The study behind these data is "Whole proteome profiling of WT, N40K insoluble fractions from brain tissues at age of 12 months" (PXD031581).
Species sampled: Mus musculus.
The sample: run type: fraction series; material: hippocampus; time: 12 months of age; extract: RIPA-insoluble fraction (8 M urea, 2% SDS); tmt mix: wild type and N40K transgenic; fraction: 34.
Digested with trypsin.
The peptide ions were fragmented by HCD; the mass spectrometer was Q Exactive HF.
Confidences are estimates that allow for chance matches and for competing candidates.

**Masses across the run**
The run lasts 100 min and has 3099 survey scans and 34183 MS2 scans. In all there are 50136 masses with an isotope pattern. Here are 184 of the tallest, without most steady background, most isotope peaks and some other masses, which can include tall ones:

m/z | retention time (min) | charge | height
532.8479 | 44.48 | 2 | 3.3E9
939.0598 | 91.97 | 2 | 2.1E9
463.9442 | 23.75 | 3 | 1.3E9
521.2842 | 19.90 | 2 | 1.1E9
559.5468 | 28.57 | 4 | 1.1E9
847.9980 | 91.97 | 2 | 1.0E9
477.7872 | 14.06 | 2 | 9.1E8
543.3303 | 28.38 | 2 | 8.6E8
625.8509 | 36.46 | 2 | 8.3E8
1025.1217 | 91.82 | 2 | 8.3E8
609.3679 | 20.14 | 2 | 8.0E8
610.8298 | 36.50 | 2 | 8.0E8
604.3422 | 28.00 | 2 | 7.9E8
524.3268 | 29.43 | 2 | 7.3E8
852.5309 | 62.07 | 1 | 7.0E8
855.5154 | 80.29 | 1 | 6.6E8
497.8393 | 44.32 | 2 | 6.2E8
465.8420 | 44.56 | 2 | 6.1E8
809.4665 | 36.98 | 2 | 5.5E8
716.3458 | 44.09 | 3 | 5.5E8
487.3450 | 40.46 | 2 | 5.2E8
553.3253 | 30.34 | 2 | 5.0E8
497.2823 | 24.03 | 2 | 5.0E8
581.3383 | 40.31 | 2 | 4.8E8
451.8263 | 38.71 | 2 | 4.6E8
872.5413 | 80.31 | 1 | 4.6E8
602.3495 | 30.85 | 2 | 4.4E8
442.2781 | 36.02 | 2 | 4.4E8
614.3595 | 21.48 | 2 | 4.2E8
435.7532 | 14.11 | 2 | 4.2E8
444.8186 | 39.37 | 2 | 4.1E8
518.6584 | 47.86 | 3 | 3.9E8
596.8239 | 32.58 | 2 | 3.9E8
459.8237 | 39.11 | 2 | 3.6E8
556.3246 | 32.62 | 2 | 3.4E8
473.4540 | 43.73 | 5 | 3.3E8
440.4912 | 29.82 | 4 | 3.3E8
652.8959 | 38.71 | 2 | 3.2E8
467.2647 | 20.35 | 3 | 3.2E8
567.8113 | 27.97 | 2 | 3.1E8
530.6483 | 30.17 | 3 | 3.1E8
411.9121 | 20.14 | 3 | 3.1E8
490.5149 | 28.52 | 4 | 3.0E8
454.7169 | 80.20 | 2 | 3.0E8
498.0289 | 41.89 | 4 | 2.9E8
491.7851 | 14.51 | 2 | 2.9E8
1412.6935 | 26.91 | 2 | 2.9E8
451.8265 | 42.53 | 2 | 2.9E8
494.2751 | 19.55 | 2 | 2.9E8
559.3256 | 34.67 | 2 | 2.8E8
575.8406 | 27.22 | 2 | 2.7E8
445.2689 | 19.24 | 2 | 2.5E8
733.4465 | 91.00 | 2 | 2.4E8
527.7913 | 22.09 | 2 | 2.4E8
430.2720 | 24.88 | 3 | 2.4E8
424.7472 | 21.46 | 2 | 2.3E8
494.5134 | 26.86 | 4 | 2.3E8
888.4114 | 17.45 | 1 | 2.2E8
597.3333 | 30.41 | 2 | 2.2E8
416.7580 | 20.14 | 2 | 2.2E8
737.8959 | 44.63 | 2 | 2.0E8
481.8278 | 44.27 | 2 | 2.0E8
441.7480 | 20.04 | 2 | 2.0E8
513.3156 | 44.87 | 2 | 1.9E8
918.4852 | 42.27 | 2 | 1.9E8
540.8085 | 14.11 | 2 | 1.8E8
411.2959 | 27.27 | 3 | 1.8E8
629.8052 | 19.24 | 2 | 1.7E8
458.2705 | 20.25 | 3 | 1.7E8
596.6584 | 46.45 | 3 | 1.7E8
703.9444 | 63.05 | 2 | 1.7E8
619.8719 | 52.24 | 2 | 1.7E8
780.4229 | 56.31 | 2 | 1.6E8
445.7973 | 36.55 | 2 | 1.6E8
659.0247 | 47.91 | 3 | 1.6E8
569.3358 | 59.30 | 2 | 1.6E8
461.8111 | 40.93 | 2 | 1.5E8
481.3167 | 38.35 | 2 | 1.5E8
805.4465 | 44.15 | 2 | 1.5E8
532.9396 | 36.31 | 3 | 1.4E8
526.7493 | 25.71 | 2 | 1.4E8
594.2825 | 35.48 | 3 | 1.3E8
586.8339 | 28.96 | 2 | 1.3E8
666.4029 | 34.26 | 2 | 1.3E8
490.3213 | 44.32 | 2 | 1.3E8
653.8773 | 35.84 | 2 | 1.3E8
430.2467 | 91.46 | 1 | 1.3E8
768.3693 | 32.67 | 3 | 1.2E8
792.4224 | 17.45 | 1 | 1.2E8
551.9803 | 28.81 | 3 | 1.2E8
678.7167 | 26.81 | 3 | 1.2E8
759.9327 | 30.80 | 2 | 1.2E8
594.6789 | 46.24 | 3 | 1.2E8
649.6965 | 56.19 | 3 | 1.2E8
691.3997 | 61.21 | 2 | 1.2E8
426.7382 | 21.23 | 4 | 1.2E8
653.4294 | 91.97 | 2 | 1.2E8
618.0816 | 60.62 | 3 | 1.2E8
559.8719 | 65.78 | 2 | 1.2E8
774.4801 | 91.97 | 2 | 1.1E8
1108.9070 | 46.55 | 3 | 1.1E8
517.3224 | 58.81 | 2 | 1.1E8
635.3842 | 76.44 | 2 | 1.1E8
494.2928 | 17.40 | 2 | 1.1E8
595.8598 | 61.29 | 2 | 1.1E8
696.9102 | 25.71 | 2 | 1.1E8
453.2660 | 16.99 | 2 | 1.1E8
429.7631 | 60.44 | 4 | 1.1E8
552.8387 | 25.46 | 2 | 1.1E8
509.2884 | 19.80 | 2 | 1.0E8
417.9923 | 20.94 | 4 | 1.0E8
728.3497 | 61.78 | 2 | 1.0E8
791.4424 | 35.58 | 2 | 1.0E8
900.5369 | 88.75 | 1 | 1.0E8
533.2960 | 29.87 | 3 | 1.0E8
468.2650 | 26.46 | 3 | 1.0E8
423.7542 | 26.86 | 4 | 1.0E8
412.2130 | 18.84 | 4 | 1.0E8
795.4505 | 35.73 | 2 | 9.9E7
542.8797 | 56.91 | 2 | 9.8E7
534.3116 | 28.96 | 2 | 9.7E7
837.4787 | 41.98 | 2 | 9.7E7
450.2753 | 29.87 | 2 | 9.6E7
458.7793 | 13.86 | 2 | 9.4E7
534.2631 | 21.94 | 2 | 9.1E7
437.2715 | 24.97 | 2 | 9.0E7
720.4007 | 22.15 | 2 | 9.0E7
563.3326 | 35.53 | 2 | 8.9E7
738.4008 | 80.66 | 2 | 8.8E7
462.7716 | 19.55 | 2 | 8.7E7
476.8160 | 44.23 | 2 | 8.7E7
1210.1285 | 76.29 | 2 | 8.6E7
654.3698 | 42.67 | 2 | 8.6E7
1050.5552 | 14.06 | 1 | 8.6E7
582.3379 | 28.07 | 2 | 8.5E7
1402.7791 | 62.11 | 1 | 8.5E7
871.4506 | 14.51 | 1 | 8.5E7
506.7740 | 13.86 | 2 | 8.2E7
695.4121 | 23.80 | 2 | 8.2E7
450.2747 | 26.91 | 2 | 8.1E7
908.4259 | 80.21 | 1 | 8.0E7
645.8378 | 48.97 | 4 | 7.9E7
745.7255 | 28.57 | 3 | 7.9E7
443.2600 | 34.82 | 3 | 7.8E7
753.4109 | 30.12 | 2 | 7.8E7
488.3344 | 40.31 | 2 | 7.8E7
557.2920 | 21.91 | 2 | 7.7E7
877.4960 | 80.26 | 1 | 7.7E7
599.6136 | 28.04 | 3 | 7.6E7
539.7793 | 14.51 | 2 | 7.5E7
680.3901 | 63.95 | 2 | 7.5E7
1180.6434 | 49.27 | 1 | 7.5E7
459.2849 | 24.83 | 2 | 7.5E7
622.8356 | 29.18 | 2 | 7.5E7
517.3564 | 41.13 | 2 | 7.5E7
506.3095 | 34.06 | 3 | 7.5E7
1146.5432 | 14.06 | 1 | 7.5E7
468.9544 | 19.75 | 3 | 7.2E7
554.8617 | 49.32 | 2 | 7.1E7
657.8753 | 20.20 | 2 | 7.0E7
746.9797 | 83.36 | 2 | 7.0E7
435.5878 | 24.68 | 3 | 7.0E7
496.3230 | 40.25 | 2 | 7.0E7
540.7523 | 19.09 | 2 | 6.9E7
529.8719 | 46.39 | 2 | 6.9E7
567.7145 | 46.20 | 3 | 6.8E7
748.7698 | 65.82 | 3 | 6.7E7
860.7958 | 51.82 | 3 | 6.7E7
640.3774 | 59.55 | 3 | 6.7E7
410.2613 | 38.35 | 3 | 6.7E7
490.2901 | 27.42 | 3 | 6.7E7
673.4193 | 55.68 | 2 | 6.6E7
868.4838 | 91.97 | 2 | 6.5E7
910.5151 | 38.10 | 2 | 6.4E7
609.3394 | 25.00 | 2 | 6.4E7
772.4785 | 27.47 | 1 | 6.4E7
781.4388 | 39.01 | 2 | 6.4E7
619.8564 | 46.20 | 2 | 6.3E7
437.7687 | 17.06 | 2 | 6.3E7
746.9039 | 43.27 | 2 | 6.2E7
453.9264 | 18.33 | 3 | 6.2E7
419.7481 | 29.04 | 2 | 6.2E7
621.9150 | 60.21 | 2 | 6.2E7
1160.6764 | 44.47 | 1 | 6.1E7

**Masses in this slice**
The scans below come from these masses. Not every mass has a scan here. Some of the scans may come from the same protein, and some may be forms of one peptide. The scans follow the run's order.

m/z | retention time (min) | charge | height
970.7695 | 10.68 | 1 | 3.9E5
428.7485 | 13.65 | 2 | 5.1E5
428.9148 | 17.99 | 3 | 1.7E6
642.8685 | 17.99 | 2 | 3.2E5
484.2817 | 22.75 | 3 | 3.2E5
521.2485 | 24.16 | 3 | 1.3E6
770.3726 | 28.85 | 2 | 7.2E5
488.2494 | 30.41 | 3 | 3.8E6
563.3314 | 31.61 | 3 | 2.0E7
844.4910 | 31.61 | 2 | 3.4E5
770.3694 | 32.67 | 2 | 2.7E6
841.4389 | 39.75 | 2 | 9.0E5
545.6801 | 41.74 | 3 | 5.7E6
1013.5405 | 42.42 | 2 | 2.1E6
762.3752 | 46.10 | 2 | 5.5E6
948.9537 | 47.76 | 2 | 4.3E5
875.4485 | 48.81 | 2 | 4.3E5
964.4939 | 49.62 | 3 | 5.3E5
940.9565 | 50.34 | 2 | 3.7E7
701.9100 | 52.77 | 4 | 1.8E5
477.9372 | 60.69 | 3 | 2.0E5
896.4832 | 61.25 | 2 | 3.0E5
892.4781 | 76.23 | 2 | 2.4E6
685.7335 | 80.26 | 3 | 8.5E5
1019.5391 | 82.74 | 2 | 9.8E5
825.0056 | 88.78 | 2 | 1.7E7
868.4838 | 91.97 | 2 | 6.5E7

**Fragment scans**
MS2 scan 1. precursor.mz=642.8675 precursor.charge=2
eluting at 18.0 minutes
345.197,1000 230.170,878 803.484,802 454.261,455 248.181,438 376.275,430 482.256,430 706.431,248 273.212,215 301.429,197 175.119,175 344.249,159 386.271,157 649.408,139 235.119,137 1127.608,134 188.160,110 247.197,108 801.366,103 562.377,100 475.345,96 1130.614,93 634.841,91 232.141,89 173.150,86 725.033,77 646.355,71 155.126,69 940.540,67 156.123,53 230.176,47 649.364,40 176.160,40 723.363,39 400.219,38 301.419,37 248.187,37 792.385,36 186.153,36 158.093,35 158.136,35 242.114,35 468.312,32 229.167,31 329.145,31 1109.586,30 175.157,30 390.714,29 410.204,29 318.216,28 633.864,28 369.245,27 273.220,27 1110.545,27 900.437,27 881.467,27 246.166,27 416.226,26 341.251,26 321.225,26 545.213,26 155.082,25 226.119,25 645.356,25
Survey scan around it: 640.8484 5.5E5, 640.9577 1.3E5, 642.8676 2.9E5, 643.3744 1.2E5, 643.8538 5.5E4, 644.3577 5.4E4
Sequence: [TMT6plex]-DHPGSSVK[TMT6plex]
Reliability: highly likely
Runners-up: n/a
From: Sodium channel protein type 2 subunit alpha (Scn2a, B1AWN6)
Labelled peaks:
155.082  internal PG
230.170  whole tag
235.119  internal HP
242.114  internal PGS
329.145  internal PGSS
345.197  b_1
376.275  y_1
454.261  a_2
475.345  y_2
482.256  b_2
562.377  y_3
633.864  parent-H2O^2+
649.408  y_4
706.431  y_5
723.363  b_5
792.385  b_6-H2O
803.484  y_6
940.540  y_7

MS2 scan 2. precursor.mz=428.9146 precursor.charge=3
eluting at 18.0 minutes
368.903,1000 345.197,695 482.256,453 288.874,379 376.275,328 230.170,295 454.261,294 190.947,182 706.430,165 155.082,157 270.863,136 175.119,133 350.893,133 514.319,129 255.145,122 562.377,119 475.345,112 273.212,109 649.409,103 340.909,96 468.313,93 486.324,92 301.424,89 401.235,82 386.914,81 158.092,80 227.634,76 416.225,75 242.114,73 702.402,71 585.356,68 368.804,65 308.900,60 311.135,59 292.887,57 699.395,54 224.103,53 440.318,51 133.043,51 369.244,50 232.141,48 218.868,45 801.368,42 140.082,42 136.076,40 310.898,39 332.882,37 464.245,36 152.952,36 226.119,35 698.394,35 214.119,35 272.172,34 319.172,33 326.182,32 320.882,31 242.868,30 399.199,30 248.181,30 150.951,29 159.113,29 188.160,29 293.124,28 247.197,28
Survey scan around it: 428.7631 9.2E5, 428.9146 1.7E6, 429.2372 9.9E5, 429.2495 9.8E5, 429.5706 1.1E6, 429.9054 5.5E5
Same neutral mass as scan 1, in a different charge state and at about the same time. Shared peaks include that scan's b_1, b_2, y_1, y_2, y_3, y_4 and y_5.
Sequence: [TMT6plex]-DHPGSSVK[TMT6plex]
Reliability: almost certain
Runners-up: n/a
From: Sodium channel protein type 2 subunit alpha (Scn2a, B1AWN6)
Labelled peaks:
224.103  internal PGS-H2O
230.170  whole tag
242.114  internal PGS
345.197  b_1
376.275  y_1
454.261  a_2
464.245  b_2-H2O
475.345  y_2
482.256  b_2
562.377  y_3
649.409  y_4
706.430  y_5

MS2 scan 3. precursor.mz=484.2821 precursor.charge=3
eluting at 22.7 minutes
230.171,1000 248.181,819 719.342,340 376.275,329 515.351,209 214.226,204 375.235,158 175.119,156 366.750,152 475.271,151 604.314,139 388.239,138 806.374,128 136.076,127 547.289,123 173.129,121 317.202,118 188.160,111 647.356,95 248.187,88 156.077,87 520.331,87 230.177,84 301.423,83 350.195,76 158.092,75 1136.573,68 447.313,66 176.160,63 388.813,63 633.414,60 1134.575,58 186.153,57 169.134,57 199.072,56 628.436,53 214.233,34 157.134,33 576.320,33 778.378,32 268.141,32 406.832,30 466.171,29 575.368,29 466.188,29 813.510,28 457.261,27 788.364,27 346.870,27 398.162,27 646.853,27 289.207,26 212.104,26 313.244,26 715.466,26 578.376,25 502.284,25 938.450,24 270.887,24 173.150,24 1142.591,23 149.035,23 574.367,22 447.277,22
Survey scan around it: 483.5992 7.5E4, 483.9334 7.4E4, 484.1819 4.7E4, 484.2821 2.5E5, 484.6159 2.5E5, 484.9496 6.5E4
Sequence: [TMT6plex]-SASEDSIRK[TMT6plex]
Reliability: highly likely
Runners-up: n/a
From: Sodium channel protein type 2 subunit alpha (Scn2a, B1AWN6)
Labelled peaks:
230.171  whole tag
289.207  a_1
317.202  b_1
366.750  y_4^2+
376.275  y_1
388.239  b_2
447.277  a_3
457.261  b_3-H2O
475.271  b_3
515.351  y_2-NH3
576.320  a_4
604.314  b_4
628.436  y_3-NH3
715.466  y_4-NH3
719.342  b_5
778.378  a_6
788.364  b_6-H2O
806.374  b_6

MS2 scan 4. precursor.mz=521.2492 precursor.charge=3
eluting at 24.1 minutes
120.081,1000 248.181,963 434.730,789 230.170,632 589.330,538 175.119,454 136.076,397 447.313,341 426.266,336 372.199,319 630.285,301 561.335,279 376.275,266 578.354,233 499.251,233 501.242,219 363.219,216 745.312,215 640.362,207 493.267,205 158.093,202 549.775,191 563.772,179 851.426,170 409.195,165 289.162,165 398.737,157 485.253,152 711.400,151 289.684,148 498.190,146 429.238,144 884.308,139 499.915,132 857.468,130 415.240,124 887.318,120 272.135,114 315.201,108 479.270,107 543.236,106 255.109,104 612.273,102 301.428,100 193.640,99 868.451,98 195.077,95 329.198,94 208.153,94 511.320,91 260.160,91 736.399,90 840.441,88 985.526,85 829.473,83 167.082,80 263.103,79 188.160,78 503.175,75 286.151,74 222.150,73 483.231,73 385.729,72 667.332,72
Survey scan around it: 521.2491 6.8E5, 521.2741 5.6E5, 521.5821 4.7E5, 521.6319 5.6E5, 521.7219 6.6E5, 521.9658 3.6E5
Sequence: [TMT6plex]-RGYFDEEM[Oxidation]NR
Reliability: almost certain
Runners-up: n/a
From: Plectin (Plec, Q9QXS1)
Labelled peaks:
120.081  imm. F
136.076  imm. Y
158.093  y_1-NH3
175.119  y_1
193.640  b_1^2+
222.150  b_2^2+
230.170  whole tag
272.135  y_2-NH3
289.162  y_2
372.199  y_3-CH4SO
426.266  b_2-NH3
434.730  b_5^2+
499.251  b_6^2+
499.915  parent-CH4SO^3+
501.242  y_4-CH4SO
563.772  b_7^2+
589.330  b_3-NH3
630.285  y_5-CH4SO
736.399  b_4-NH3
745.312  y_6-CH4SO
851.426  b_5-NH3
868.451  b_5

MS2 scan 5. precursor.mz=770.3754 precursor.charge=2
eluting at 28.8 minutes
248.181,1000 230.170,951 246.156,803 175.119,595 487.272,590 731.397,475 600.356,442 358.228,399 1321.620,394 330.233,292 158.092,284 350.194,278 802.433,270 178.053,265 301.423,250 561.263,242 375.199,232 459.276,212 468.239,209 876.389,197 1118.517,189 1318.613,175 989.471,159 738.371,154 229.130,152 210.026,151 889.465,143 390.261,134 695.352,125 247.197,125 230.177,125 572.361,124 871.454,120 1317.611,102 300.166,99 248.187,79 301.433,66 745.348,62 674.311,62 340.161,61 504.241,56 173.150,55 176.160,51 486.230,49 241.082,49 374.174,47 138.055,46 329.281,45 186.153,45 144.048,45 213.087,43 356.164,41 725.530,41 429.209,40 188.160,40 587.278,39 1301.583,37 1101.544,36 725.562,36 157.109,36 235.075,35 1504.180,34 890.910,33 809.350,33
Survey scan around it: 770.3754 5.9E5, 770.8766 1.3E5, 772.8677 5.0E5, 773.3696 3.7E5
Sequence: [TMT6plex]-QELMASM[Oxidation]EEAR
Reliability: almost certain
Runners-up: n/a
From: Plectin (Plec, Q9QXS1)
Labelled peaks:
157.109  y_1-H2O
158.092  y_1-NH3
175.119  y_1
229.130  y_2-NH3
230.170  whole tag
235.075  internal SM[Oxidation]
246.156  y_2
330.233  a_1
356.164  internal ELM-H2O
358.228  b_1
374.174  internal ELM
375.199  y_3
459.276  a_2
486.230  y_4-H2O
487.272  b_2
504.241  y_4
572.361  a_3
587.278  y_5-CH4SO
600.356  b_3
674.311  y_6-CH4SO
731.397  b_4
738.371  parent-CH4SO^2+
745.348  y_7-CH4SO
802.433  b_5
809.350  y_7
871.454  b_6-H2O
876.389  y_8-CH4SO
889.465  b_6
989.471  y_9-CH4SO
1101.544  b_8-CH4SO
1118.517  y_10-CH4SO

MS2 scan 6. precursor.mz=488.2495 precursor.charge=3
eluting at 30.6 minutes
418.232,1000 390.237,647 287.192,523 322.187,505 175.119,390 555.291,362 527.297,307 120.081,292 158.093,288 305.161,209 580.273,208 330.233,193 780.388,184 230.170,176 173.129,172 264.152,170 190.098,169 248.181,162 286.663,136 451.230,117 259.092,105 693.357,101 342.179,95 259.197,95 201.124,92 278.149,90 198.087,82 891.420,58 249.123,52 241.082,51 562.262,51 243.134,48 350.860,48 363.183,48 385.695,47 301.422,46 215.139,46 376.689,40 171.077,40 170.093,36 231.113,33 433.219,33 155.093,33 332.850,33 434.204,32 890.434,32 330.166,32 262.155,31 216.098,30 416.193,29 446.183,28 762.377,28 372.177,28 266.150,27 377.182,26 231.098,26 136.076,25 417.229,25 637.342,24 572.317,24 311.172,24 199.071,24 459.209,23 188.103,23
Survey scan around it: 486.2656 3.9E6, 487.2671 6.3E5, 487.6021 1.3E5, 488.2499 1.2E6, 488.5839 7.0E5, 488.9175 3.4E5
Sequence: [TMT6plex]-GMHQSIEEFR
Reliability: almost certain
Runners-up: n/a
From: Plectin (Plec, Q9QXS1)
Labelled peaks:
120.081  imm. F
158.093  y_1-NH3
173.129  internal SI-CO
175.119  y_1
188.103  internal QS-CO
198.087  internal QS-H2O
201.124  internal SI
215.139  internal IE-CO
216.098  internal QS
230.170  whole tag
231.098  internal EE-CO
241.082  internal EE-H2O
243.134  internal IE
259.092  internal EE
259.197  a_1
278.149  b_3^2+
287.192  b_1
305.161  y_2-NH3
322.187  y_2
330.166  internal SIE
342.179  b_4^2+
372.177  internal IEE
376.689  b_5-H2O^2+
377.182  b_5-NH3^2+
385.695  b_5^2+
390.237  a_2
418.232  b_2
433.219  y_3-H2O
434.204  y_3-NH3
451.230  y_3
459.209  internal SIEE
527.297  a_3
555.291  b_3
562.262  y_4-H2O
580.273  y_4
693.357  y_5
762.377  y_6-H2O
780.388  y_6
890.434  y_7-H2O
891.420  y_7-NH3

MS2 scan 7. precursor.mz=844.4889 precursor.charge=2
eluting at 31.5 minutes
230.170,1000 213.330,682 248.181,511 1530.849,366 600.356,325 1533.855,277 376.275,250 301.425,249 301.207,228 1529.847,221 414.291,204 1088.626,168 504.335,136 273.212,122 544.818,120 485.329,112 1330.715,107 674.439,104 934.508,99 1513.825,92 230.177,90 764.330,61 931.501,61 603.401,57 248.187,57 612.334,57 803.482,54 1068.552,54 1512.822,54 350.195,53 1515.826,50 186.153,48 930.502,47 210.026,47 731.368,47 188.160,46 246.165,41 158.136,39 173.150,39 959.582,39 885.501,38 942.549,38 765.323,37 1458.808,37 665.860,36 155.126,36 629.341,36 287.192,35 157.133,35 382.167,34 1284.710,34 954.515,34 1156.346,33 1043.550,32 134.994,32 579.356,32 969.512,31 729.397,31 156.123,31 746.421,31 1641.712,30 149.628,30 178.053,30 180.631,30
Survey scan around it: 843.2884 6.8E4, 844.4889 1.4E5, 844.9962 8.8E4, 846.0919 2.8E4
Sequence: [TMT6plex]-ALADEREAVQK[TMT6plex]
Reliability: almost certain
Runners-up: n/a
From: Spectrin beta chain, non-erythrocytic 1 (Sptbn1, Q62261)
Labelled peaks:
230.170  whole tag
273.212  a_1
301.207  b_1
376.275  y_1
414.291  b_2
485.329  b_3
504.335  y_2
544.818  y_7^2+
600.356  b_4
603.401  y_3
629.341  y_9-NH3^2+
674.439  y_4
729.397  b_5
803.482  y_5
885.501  b_6
942.549  y_6-NH3
959.582  y_6
1068.552  b_8-NH3
1088.626  y_7

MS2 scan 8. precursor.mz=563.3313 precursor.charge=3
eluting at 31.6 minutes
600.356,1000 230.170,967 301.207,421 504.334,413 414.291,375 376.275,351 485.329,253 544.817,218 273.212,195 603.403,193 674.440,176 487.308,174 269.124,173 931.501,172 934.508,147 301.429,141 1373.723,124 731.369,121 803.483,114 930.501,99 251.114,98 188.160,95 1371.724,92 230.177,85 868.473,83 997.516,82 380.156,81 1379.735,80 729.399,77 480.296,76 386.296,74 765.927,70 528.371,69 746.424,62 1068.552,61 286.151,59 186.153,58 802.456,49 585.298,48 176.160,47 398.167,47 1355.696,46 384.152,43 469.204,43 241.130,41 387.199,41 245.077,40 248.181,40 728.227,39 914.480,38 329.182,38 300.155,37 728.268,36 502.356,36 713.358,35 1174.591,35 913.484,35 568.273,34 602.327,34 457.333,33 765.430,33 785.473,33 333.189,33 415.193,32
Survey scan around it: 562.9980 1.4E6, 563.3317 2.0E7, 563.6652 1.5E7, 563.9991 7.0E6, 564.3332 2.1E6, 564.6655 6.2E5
Same neutral mass as scan 7, in a different charge state and at about the same time. The peaks in common include that scan's b_4, b_5, y_1, y_2, y_3, y_4, y_5 and y_7^2+.
Sequence: [TMT6plex]-ALADEREAVQK[TMT6plex]
Reliability: almost certain
Runners-up: n/a
From: Spectrin beta chain, non-erythrocytic 1 (Sptbn1, Q62261)
Labelled peaks:
230.170  whole tag
245.077  internal DE
273.212  a_1
286.151  internal ER
300.155  internal LAD
301.207  b_1
376.275  y_1
386.296  a_2
414.291  b_2
415.193  internal ERE
457.333  a_3
480.296  y_6^2+
485.329  b_3
487.308  y_2-NH3
504.334  y_2
544.817  y_7^2+
600.356  b_4
602.327  y_8^2+
603.403  y_3
674.440  y_4
729.399  b_5
785.473  y_5-H2O
803.483  y_5
868.473  b_6-NH3
997.516  b_7-NH3
1068.552  b_8-NH3

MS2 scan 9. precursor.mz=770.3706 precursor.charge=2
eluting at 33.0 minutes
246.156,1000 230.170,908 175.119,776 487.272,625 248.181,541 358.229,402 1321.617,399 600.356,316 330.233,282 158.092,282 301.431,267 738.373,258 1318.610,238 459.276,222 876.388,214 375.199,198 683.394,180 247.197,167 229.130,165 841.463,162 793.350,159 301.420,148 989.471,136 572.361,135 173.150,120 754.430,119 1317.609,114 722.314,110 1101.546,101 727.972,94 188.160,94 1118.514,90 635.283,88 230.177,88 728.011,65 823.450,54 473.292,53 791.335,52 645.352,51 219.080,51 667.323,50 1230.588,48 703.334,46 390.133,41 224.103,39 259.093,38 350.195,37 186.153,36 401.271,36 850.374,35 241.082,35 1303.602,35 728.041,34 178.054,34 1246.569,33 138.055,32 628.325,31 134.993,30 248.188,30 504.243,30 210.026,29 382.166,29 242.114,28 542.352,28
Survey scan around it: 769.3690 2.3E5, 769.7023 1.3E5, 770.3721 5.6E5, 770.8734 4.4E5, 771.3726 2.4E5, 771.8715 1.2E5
Same precursor as scan 5, but 4 min later. A modification may sit on another residue here, which would move the fragments between the two sites. Shared peaks include that scan's b_1, b_2, b_3, y_1, y_2, y_3 and y_4.
Sequence: [TMT6plex]-QELM[Oxidation]ASMEEAR
Reliability: almost certain
Runners-up: n/a
From: Plectin (Plec, Q9QXS1)
Labelled peaks:
158.092  y_1-NH3
175.119  y_1
219.080  internal M[Oxidation]A
229.130  y_2-NH3
230.170  whole tag
241.082  internal EE-H2O
246.156  y_2
259.093  internal EE
330.233  a_1
358.229  b_1
375.199  y_3
390.133  internal MEE
459.276  a_2
487.272  b_2
504.243  y_4
572.361  a_3
600.356  b_3
635.283  y_5
683.394  b_4-CH4SO
722.314  y_6
738.373  parent-CH4SO^2+
754.430  b_5-CH4SO
793.350  y_7
841.463  b_6-CH4SO
876.388  y_8-CH4SO
989.471  y_9-CH4SO
1101.546  b_8-CH4SO
1118.514  y_10-CH4SO
1230.588  b_9-CH4SO

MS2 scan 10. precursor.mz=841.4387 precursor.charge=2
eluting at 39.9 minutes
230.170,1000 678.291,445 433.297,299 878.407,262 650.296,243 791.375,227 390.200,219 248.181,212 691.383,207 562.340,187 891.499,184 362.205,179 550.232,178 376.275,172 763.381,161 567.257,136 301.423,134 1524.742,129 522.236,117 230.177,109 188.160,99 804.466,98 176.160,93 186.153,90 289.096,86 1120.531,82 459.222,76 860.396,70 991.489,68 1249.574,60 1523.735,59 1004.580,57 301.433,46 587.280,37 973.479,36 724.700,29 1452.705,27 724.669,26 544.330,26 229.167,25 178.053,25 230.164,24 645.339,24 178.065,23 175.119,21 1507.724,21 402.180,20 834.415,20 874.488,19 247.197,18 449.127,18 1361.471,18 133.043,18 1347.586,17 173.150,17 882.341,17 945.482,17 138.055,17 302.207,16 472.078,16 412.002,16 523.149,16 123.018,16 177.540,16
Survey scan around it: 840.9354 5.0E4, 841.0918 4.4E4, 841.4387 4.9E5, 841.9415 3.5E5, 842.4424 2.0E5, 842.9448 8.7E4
Sequence: [TMT6plex]-C[Carbamidomethyl]C[Carbamidomethyl]QISIEEGK[TMT6plex]
Reliability: almost certain
Runners-up: n/a
From: Sodium channel protein type 2 subunit alpha (Scn2a, B1AWN6)
Labelled peaks:
133.043  imm. C(cam)
230.170  whole tag
289.096  internal C[Carbamidomethyl]Q
362.205  a_1
376.275  y_1
390.200  b_1
402.180  internal C[Carbamidomethyl]QI
433.297  y_2
522.236  a_2
544.330  y_3-H2O
550.232  b_2
562.340  y_3
650.296  a_3
678.291  b_3
691.383  y_4
763.381  a_4
791.375  b_4
804.466  y_5
860.396  b_5-H2O
878.407  b_5
891.499  y_6
973.479  b_6-H2O
991.489  b_6
1004.580  y_7
1120.531  b_7
1249.574  b_8

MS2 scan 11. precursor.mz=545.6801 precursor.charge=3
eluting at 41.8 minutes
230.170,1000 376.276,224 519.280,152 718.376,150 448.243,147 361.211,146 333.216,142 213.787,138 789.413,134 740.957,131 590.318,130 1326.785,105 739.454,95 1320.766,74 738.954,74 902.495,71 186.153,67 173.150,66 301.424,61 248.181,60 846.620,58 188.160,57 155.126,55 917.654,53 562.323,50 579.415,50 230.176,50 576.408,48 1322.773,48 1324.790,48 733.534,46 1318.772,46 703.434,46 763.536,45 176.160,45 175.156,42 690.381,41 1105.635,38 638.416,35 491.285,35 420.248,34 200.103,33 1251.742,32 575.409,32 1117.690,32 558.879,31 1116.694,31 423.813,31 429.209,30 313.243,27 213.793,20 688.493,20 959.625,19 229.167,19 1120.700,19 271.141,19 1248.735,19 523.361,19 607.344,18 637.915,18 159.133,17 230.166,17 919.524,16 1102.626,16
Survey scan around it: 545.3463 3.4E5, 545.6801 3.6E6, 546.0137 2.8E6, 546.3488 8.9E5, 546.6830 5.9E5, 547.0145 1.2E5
Sequence: [TMT6plex]-MSAAQALK[TMT6plex]K[TMT6plex]
Reliability: almost certain
Runners-up: n/a
From: Plectin (Plec, Q9QXS1)
Labelled peaks:
230.170  whole tag
271.141  internal AAQ
333.216  a_1
361.211  b_1
376.276  y_1
420.248  a_2
423.813  y_3^2+
448.243  b_2
491.285  a_3
519.280  b_3
523.361  y_5^2+
558.879  y_6^2+
562.323  a_4
590.318  b_4
637.915  y_8^2+
690.381  a_5
718.376  b_5
733.534  y_2
789.413  b_6
846.620  y_3
902.495  b_7
917.654  y_4

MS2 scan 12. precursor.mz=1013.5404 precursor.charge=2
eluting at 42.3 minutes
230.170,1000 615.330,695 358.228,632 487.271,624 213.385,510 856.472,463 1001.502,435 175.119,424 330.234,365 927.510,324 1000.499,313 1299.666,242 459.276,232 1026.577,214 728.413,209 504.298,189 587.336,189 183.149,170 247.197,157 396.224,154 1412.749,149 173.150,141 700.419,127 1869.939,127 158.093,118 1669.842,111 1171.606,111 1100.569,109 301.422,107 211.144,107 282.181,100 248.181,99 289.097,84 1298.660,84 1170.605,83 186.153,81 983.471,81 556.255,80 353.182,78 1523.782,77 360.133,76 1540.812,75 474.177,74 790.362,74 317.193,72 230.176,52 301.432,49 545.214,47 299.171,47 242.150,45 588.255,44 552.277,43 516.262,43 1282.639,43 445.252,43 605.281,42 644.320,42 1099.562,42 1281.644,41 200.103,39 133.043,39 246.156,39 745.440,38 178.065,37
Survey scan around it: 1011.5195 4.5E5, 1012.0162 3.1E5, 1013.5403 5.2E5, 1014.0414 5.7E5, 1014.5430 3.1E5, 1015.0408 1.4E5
Sequence: [TMT6plex]-QEQIQAVPIANC[Carbamidomethyl]QAAR
Reliability: almost certain
Runners-up: n/a
From: Plectin (Plec, Q9QXS1)
Labelled peaks:
133.043  imm. C(cam)
158.093  y_1-NH3
175.119  y_1
183.149  internal PI-CO
200.103  internal QA
211.144  internal PI
230.170  whole tag
242.150  internal QI
246.156  y_2
282.181  internal PIA
289.097  internal C[Carbamidomethyl]Q
299.171  internal QAV
317.193  y_3
330.234  a_1
358.228  b_1
360.133  internal C[Carbamidomethyl]QA
396.224  internal QAVP
445.252  y_4
459.276  a_2
474.177  internal ANC[Carbamidomethyl]Q
487.271  b_2
556.255  internal PIANC[Carbamidomethyl]
587.336  a_3
588.255  y_5-NH3
605.281  y_5
615.330  b_3
700.419  a_4
728.413  b_4
790.362  y_7
856.472  b_5
927.510  b_6
983.471  y_9-NH3
1000.499  y_9
1026.577  b_7
1099.562  y_10
1170.605  y_11
1171.606  y_11 13C
1281.644  y_12-NH3
1282.639  y_12-NH3 13C
1298.660  y_12

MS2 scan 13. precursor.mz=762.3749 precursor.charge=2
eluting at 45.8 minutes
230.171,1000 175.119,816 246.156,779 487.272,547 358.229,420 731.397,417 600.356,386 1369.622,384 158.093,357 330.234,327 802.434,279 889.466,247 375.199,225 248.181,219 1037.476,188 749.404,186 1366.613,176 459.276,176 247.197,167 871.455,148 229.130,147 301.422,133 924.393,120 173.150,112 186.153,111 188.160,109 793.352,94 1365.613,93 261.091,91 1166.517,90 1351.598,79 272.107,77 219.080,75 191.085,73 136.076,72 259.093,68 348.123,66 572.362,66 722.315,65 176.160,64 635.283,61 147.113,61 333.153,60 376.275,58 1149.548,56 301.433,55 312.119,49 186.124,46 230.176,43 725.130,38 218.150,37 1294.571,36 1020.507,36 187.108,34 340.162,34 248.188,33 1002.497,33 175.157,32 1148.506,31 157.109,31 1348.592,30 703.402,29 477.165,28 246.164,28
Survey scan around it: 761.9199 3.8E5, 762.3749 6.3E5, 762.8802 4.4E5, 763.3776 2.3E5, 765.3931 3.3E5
Against scan 9, this peptide measures about 15.99 Da lighter. The peaks in common include scan 9's b_2, b_3, y_1, y_2, y_3, y_5, y_6 and y_7.
Sequence: [TMT6plex]-QELMASMEEAR
Reliability: almost certain
Runners-up: n/a
From: Plectin (Plec, Q9QXS1)
Labelled peaks:
157.109  y_1-H2O
158.093  y_1-NH3
175.119  y_1
191.085  internal SM-CO
219.080  internal SM
229.130  y_2-NH3
230.171  whole tag
246.156  y_2
259.093  internal EE
261.091  internal ME
330.234  a_1
348.123  internal SME
358.229  b_1
375.199  y_3
459.276  a_2
477.165  internal SMEE
487.272  b_2
572.362  a_3
600.356  b_3
635.283  y_5
703.402  a_4
722.315  y_6
731.397  b_4
793.352  y_7
802.434  b_5
871.455  b_6-H2O
889.466  b_6
924.393  y_8
1002.497  b_7-H2O
1020.507  b_7
1037.476  y_9
1148.506  y_10-H2O
1149.548  b_8
1166.517  y_10

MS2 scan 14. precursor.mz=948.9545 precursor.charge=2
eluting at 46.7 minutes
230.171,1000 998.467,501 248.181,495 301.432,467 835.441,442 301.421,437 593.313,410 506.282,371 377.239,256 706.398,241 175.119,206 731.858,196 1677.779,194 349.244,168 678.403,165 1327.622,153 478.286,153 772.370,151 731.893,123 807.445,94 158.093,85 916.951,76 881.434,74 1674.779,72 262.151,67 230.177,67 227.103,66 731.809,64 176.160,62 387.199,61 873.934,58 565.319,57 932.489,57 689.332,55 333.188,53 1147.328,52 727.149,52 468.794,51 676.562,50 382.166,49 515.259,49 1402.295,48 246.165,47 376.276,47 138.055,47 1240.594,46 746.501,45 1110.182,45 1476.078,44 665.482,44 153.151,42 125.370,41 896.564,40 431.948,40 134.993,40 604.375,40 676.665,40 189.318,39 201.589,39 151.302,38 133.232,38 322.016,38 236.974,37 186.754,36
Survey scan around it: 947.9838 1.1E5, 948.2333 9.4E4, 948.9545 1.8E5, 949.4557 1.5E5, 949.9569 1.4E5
Sequence: [TMT6plex]-FESLEPEM[Oxidation]NNQASR
Reliability: almost certain
Runners-up: n/a
From: Spectrin beta chain, non-erythrocytic 1 (Sptbn1, Q62261)
Labelled peaks:
158.093  y_1-NH3
175.119  y_1
230.171  whole tag
262.151  y_2
333.188  y_3
349.244  a_1
377.239  b_1
478.286  a_2
506.282  b_2
565.319  a_3
593.313  b_3
678.403  a_4
689.332  y_6
706.398  b_4
772.370  y_7-CH4SO
807.445  a_5
835.441  b_5
916.951  parent-CH4SO^2+
932.489  b_6
998.467  y_9-CH4SO
1240.594  y_11-CH4SO
1327.622  y_12-CH4SO

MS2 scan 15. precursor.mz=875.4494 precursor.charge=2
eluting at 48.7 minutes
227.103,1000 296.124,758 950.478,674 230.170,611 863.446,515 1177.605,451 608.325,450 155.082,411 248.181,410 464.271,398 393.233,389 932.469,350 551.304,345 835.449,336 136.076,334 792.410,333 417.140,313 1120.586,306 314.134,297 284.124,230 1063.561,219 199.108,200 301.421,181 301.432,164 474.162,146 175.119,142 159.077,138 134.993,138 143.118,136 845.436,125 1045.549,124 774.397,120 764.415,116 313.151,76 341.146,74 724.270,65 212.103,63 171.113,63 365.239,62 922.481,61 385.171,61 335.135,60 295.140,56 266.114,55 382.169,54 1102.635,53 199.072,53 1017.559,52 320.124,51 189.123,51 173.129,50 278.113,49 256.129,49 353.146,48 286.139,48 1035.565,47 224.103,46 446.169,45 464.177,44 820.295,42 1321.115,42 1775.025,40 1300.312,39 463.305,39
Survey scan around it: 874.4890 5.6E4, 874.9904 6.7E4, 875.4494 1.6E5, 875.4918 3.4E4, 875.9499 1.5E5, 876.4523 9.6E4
Sequence: [TMT6plex]-YASGPSASLGGPESAVA
Reliability: almost certain
Runners-up: n/a
From: Plectin (Plec, Q9QXS1)
Labelled peaks:
136.076  imm. Y
155.082  internal GP
159.077  internal AS
171.113  y_2-H2O
189.123  y_2
199.108  internal PE-CO
212.103  internal GGP
227.103  internal PE
230.170  whole tag
256.129  internal PSA
266.114  internal GPE-H2O
284.124  internal GPE
296.124  internal PES-H2O
313.151  internal ASGP
314.134  internal PES
341.146  internal GGPE
365.239  a_1
385.171  internal PESA
393.233  b_1
464.271  b_2
551.304  b_3
608.325  b_4
764.415  a_6
774.397  b_6-H2O
792.410  b_6
835.449  a_7
845.436  b_7-H2O
863.446  b_7
922.481  a_8
932.469  b_8-H2O
950.478  b_8
1035.565  a_9
1045.549  b_9-H2O
1063.561  b_9
1120.586  b_10
1177.605  b_11

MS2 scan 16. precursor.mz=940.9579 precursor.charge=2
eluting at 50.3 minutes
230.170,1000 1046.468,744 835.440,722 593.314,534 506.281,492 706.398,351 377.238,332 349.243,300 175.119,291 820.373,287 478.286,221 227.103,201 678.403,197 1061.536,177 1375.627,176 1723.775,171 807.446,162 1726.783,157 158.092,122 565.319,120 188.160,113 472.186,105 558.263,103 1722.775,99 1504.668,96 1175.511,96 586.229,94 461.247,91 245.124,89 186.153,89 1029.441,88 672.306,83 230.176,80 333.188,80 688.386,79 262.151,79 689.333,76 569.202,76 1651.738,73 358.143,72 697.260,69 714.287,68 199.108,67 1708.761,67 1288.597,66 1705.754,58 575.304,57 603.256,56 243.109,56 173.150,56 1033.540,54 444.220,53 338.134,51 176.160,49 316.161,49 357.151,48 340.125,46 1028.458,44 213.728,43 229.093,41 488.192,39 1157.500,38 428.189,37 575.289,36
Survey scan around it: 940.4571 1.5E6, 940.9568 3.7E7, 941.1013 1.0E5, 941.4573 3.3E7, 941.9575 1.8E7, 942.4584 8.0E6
Compared with scan 14, the neutral mass is about 15.99 Da lighter. Recurring here: that scan's b_2, b_3, b_4, b_5, y_1, y_2, y_3 and y_6.
Sequence: [TMT6plex]-FESLEPEMNNQASR
Reliability: almost certain
Runners-up: n/a
From: Spectrin beta chain, non-erythrocytic 1 (Sptbn1, Q62261)
Labelled peaks:
158.092  y_1-NH3
175.119  y_1
199.108  internal EP-CO
227.103  internal EP
229.093  internal NN
230.170  whole tag
243.109  internal NQ
245.124  y_2-NH3
262.151  y_2
316.161  y_3-NH3
333.188  y_3
349.243  a_1
357.151  internal NNQ
358.143  internal PEM
377.238  b_1
428.189  internal NNQA
444.220  y_4-NH3
461.247  y_4
472.186  internal PEMN
478.286  a_2
488.192  internal MNNQ
506.281  b_2
558.263  y_5-NH3
565.319  a_3
575.289  y_5
575.304  b_3-H2O
586.229  internal PEMNN
593.314  b_3
672.306  y_6-NH3
678.403  a_4
688.386  b_4-H2O
689.333  y_6
706.398  b_4
714.287  internal PEMNNQ
807.446  a_5
820.373  y_7
835.440  b_5
1028.458  y_9-H2O
1029.441  y_9-NH3
1033.540  a_7
1046.468  y_9
1061.536  b_7
1157.500  y_10-H2O
1175.511  y_10
1288.597  y_11
1375.627  y_12
1504.668  y_13

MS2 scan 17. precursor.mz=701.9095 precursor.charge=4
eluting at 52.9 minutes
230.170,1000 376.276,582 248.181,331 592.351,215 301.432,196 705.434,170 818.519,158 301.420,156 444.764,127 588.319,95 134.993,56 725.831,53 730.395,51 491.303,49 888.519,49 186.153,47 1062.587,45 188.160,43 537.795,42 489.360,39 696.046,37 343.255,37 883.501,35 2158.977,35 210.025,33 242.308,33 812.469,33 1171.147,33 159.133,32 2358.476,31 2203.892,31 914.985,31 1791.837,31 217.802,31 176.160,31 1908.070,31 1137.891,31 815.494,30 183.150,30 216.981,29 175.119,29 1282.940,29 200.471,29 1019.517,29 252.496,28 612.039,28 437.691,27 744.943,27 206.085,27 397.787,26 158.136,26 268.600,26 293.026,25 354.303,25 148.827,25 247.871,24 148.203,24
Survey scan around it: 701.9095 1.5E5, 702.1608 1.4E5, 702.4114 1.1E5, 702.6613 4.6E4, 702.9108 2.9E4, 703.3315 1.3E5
Sequence: [TMT6plex]-GK[TMT6plex]EDEGTPIK[TMT6plex]EDIITDK[TMT6plex]
Reliability: almost certain
Runners-up: n/a
From: Sodium channel protein type 2 subunit alpha (Scn2a, B1AWN6)
Labelled peaks:
230.170  whole tag
376.276  y_1
444.764  b_4^2+
491.303  y_2
537.795  b_6^2+
588.319  b_7^2+
592.351  y_3
705.434  y_4
812.469  internal PIK[TMT6plex]ED
815.494  y_10^2+
818.519  y_5
888.519  b_4
1062.587  y_7

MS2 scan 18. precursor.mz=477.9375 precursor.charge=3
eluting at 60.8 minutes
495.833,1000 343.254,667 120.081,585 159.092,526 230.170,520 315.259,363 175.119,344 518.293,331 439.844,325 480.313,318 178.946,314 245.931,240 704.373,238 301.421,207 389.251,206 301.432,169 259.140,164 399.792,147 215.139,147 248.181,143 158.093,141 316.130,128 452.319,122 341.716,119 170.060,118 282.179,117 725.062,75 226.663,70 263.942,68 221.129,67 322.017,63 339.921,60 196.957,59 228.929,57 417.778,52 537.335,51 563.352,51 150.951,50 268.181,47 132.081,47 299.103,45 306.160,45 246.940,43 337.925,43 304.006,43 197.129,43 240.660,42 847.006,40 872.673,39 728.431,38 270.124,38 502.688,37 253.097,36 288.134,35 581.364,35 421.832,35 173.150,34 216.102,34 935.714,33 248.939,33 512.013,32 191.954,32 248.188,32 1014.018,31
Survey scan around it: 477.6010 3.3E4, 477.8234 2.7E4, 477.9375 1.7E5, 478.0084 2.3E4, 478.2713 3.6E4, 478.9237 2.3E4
Sequence: [TMT6plex]-IHTFWEITR
Reliability: almost certain
Runners-up: n/a
From: Dynein regulatory complex subunit 4 (Gas8, Q60779)
Labelled peaks:
120.081  imm. F
158.093  y_1-NH3
159.092  imm. W
175.119  y_1
197.129  internal IT-H2O
215.139  internal IT
230.170  whole tag
240.660  b_2^2+
259.140  y_2-NH3
282.179  b_3-H2O^2+
288.134  internal WE-CO
315.259  a_1
316.130  internal WE
343.254  b_1
389.251  y_3
452.319  a_2
480.313  b_2
518.293  y_4
563.352  b_3-H2O
581.364  b_3
704.373  y_5
728.431  b_4

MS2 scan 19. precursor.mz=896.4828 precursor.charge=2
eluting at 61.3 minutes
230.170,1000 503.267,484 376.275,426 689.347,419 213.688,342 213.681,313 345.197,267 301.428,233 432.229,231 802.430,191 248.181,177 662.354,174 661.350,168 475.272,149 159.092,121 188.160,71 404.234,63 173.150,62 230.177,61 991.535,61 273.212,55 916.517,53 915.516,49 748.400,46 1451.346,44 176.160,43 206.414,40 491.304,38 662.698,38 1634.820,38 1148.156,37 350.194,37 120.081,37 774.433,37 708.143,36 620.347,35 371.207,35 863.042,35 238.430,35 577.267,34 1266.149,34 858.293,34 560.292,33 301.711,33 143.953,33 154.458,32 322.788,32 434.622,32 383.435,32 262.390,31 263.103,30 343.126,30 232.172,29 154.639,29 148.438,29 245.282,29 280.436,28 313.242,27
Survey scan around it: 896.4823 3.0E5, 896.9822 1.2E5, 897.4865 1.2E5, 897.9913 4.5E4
Sequence: [TMT6plex]-DSAWILEQEDK[TMT6plex]
Reliability: almost certain
Runners-up: n/a
From: Poly(A) RNA polymerase, mitochondrial (Mtpap, Q9D0D3)
Labelled peaks:
159.092  imm. W
230.170  whole tag
345.197  b_1
371.207  internal AWI
376.275  y_1
404.234  a_2
432.229  b_2
475.272  a_3
491.304  y_2
503.267  b_3
620.347  y_3
661.350  a_4
689.347  b_4
748.400  y_4
774.433  a_5
802.430  b_5
915.516  b_6
916.517  b_6 13C

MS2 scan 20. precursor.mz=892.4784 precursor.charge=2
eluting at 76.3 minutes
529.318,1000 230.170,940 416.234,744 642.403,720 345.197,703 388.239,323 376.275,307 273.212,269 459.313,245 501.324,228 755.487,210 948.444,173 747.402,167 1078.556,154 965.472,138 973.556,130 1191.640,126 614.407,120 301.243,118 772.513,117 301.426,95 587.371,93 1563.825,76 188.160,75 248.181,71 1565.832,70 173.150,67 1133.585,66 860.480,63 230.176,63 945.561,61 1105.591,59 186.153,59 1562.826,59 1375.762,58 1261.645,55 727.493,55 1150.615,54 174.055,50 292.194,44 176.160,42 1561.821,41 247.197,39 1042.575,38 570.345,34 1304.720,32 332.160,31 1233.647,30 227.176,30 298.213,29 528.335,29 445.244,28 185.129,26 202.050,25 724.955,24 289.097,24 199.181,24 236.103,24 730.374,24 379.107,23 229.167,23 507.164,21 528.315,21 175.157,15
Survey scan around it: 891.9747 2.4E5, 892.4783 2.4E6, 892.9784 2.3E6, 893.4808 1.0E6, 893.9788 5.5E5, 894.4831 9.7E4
Sequence: [TMT6plex]-DALLLW[Dioxidation]C[Carbamidomethyl]QM[Oxidation]K[TMT6plex]
Reliability: highly likely
Runners-up: n/a
From: Spectrin beta chain, non-erythrocytic 1 (Sptbn1, Q62261) (or a close relative)
Labelled peaks:
185.129  internal AL
199.181  internal LL-CO
227.176  internal LL
230.170  whole tag
289.097  internal C[Carbamidomethyl]Q
298.213  internal ALL
332.160  internal LW[Dioxidation]
345.197  b_1
376.275  y_1
379.107  internal W[Dioxidation]C[Carbamidomethyl]
388.239  a_2
416.234  b_2
445.244  internal LLW[Dioxidation]
459.313  y_2-CH4SO
501.324  a_3
507.164  internal W[Dioxidation]C[Carbamidomethyl]Q
529.318  b_3
587.371  y_3-CH4SO
614.407  a_4
642.403  b_4
727.493  a_5
747.402  y_4-CH4SO
755.487  b_5
860.480  parent-CH4SO^2+
945.561  a_6
965.472  y_5-CH4SO
973.556  b_6
1078.556  y_6-CH4SO
1105.591  a_7
1133.585  b_7
1191.640  y_7-CH4SO
1233.647  a_8
1261.645  b_8
1304.720  y_8-CH4SO
1375.762  y_9-CH4SO

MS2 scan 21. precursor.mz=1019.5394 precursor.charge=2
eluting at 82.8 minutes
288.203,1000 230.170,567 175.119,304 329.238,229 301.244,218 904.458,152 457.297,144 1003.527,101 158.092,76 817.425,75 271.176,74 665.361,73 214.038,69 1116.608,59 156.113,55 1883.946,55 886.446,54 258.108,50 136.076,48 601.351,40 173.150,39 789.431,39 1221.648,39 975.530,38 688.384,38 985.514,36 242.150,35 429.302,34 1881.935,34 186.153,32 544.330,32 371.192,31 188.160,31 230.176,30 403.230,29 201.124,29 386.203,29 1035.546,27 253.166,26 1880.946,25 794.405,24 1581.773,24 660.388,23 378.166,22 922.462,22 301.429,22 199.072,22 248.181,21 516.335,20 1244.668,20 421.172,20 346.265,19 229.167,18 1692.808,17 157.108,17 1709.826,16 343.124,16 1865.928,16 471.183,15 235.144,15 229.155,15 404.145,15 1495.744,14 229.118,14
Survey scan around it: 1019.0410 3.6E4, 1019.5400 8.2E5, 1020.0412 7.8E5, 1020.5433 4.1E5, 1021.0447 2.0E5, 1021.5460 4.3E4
Sequence: [TMT6plex]-VQSGSESVIQEYVDLR
Reliability: almost certain
Runners-up: n/a
From: Plectin (Plec, Q9QXS1)
Labelled peaks:
136.076  imm. Y
157.108  y_1-H2O
158.092  y_1-NH3
175.119  y_1
201.124  internal DL-CO
229.118  internal DL
230.170  whole tag
242.150  internal IQ
258.108  internal QE
271.176  y_2-NH3
288.203  y_2
301.244  a_1
329.238  b_1
371.192  internal IQE
378.166  internal YVD
386.203  y_3-NH3
403.230  y_3
421.172  internal QEY
429.302  a_2
457.297  b_2
516.335  a_3
544.330  b_3
601.351  b_4
660.388  a_5
665.361  y_5
688.384  b_5
789.431  a_6
794.405  y_6
817.425  b_6
886.446  b_7-H2O
904.458  b_7
922.462  y_7
975.530  a_8
985.514  b_8-H2O
1003.527  b_8
1035.546  y_8
1116.608  b_9
1221.648  y_10
1244.668  b_10
1581.773  y_14
1692.808  y_15-NH3
1709.826  y_15

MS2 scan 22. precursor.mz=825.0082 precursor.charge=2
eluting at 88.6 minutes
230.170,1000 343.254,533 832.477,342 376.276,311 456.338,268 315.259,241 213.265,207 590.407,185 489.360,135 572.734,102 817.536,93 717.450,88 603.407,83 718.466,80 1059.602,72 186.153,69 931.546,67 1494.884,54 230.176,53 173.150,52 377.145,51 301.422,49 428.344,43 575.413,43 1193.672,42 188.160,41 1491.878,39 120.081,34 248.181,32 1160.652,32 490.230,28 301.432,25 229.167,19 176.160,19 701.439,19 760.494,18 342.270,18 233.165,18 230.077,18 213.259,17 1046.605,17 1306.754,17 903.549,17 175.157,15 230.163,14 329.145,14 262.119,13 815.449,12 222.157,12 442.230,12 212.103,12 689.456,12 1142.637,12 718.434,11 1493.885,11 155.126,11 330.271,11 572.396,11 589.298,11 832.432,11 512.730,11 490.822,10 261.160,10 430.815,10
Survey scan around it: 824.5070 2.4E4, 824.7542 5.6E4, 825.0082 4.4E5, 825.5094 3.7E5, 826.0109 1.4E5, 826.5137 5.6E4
Sequence: [TMT6plex]-LLFNDVQTLK[TMT6plex]
Reliability: almost certain
Runners-up: n/a
From: Plectin (Plec, Q9QXS1)
Labelled peaks:
120.081  imm. F
230.077  internal ND
230.170  whole tag
233.165  internal LF-CO
261.160  internal LF
262.119  internal FN
315.259  a_1
329.145  internal NDV
343.254  b_1
376.276  y_1
377.145  internal FND
428.344  a_2
456.338  b_2
489.360  y_2
490.230  internal LFND
572.396  y_3-H2O
575.413  a_3
590.407  y_3
603.407  b_3
689.456  a_4
701.439  y_4-NH3
717.450  b_4
718.466  y_4
815.449  b_5-NH3
817.536  y_5
832.477  b_5
903.549  a_6
931.546  b_6
1046.605  y_7
1059.602  b_7
1142.637  b_8-H2O
1160.652  b_8
1193.672  y_8
1306.754  y_9

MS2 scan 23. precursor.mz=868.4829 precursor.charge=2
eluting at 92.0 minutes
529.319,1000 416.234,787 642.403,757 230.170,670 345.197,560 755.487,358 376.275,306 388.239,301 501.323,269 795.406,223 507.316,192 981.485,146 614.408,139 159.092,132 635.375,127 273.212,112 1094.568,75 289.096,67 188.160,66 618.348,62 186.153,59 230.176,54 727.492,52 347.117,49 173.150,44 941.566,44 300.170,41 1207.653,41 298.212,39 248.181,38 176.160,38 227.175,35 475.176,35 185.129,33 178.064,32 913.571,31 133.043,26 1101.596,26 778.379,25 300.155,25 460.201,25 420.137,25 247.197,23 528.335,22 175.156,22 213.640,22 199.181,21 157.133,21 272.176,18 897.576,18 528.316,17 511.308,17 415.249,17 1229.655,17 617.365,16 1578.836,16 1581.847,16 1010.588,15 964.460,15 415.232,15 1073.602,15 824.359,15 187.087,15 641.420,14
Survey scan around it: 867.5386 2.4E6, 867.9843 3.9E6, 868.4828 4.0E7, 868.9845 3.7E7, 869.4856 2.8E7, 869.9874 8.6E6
Compared with scan 20, the neutral mass is about 47.99 Da lighter. Recurring here: scan 20's b_1, b_2, b_3, b_4, b_5 and y_1.
Sequence: [TMT6plex]-DALLLWC[Carbamidomethyl]QMK[TMT6plex]
Reliability: highly likely
Runners-up: n/a
From: Spectrin beta chain, non-erythrocytic 1 (Sptbn1, Q62261) (or a close relative)
Labelled peaks:
133.043  imm. C(cam)
157.133  internal AL-CO
159.092  imm. W
185.129  internal AL
199.181  internal LL-CO
227.175  internal LL
230.170  whole tag
272.176  internal LW-CO
289.096  internal C[Carbamidomethyl]Q
298.212  internal ALL
300.170  internal LW
345.197  b_1
347.117  internal WC[Carbamidomethyl]
376.275  y_1
388.239  a_2
416.234  b_2
420.137  internal C[Carbamidomethyl]QM
460.201  internal LWC[Carbamidomethyl]
475.176  internal WC[Carbamidomethyl]Q
501.323  a_3
507.316  y_2
511.308  b_3-H2O
529.319  b_3
614.408  a_4
617.365  y_3-H2O
618.348  y_3-NH3
635.375  y_3
642.403  b_4
727.492  a_5
755.487  b_5
778.379  y_4-NH3
795.406  y_4
913.571  a_6
941.566  b_6
964.460  y_5-NH3
981.485  y_5
1073.602  a_7
1094.568  y_6
1101.596  b_7
1207.653  y_7
1229.655  b_8

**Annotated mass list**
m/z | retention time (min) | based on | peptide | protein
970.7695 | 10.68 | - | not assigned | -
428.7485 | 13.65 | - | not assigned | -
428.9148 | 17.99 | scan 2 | [TMT6plex]-DHPGSSVK[TMT6plex] | Scn2a
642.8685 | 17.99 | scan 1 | [TMT6plex]-DHPGSSVK[TMT6plex] | Scn2a
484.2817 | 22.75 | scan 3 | [TMT6plex]-SASEDSIRK[TMT6plex] | Scn2a
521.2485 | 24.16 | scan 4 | [TMT6plex]-RGYFDEEM[Oxidation]NR | Plec
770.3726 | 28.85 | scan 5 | [TMT6plex]-QELMASM[Oxidation]EEAR | Plec
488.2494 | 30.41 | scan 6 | [TMT6plex]-GMHQSIEEFR | Plec
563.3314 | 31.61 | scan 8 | [TMT6plex]-ALADEREAVQK[TMT6plex] | Sptbn1
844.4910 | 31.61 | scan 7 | [TMT6plex]-ALADEREAVQK[TMT6plex] | Sptbn1
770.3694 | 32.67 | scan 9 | [TMT6plex]-QELM[Oxidation]ASMEEAR | Plec
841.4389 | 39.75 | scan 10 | [TMT6plex]-C[Carbamidomethyl]C[Carbamidomethyl]QISIEEGK[TMT6plex] | Scn2a
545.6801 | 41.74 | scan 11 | [TMT6plex]-MSAAQALK[TMT6plex]K[TMT6plex] | Plec
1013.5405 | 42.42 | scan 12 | [TMT6plex]-QEQIQAVPIANC[Carbamidomethyl]QAAR | Plec
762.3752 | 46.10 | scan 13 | [TMT6plex]-QELMASMEEAR | Plec
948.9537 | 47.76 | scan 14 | [TMT6plex]-FESLEPEM[Oxidation]NNQASR | Sptbn1
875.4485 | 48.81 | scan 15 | [TMT6plex]-YASGPSASLGGPESAVA | Plec
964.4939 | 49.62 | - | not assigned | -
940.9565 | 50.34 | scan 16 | [TMT6plex]-FESLEPEMNNQASR | Sptbn1
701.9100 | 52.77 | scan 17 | [TMT6plex]-GK[TMT6plex]EDEGTPIK[TMT6plex]EDIITDK[TMT6plex] | Scn2a
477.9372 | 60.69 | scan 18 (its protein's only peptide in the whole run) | [TMT6plex]-IHTFWEITR | Gas8 (rests on one peptide)
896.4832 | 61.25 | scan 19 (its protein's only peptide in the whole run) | [TMT6plex]-DSAWILEQEDK[TMT6plex] | Mtpap (rests on one peptide)
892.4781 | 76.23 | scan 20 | [TMT6plex]-DALLLW[Dioxidation]C[Carbamidomethyl]QM[Oxidation]K[TMT6plex] | Sptbn1 (or a close relative)
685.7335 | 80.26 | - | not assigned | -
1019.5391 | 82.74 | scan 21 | [TMT6plex]-VQSGSESVIQEYVDLR | Plec
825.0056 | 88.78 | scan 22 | [TMT6plex]-LLFNDVQTLK[TMT6plex] | Plec
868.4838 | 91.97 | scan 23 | [TMT6plex]-DALLLWC[Carbamidomethyl]QMK[TMT6plex] | Sptbn1 (or a close relative)

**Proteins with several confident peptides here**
- Scans 1, 2, 3, 10 and 17: 4 peptides of Sodium channel protein type 2 subunit alpha (Scn2a, B1AWN6). These scans cover residues 526-534, 1182-1191, 1737-1744 and 1938-1954 of its 2006 residues.
- Scans 4, 5, 6, 9, 11, 12, 13, 15, 21 and 22: 8 peptides of Plectin (Plec, Q9QXS1). These scans cover residues 599-608, 705-714, 1375-1390, 1450-1465, 2691-2701, 2976-2985, 4512-4520 and 4675-4691 of its 4691 residues.
- Scans 7, 8, 14, 16, 20 and 23: 3 peptides of Spectrin beta chain, non-erythrocytic 1 (Sptbn1, Q62261). These scans cover residues 47-57, 177-186 and 891-904 of its 2363 residues. 1 of the peptides could also come from a close relative.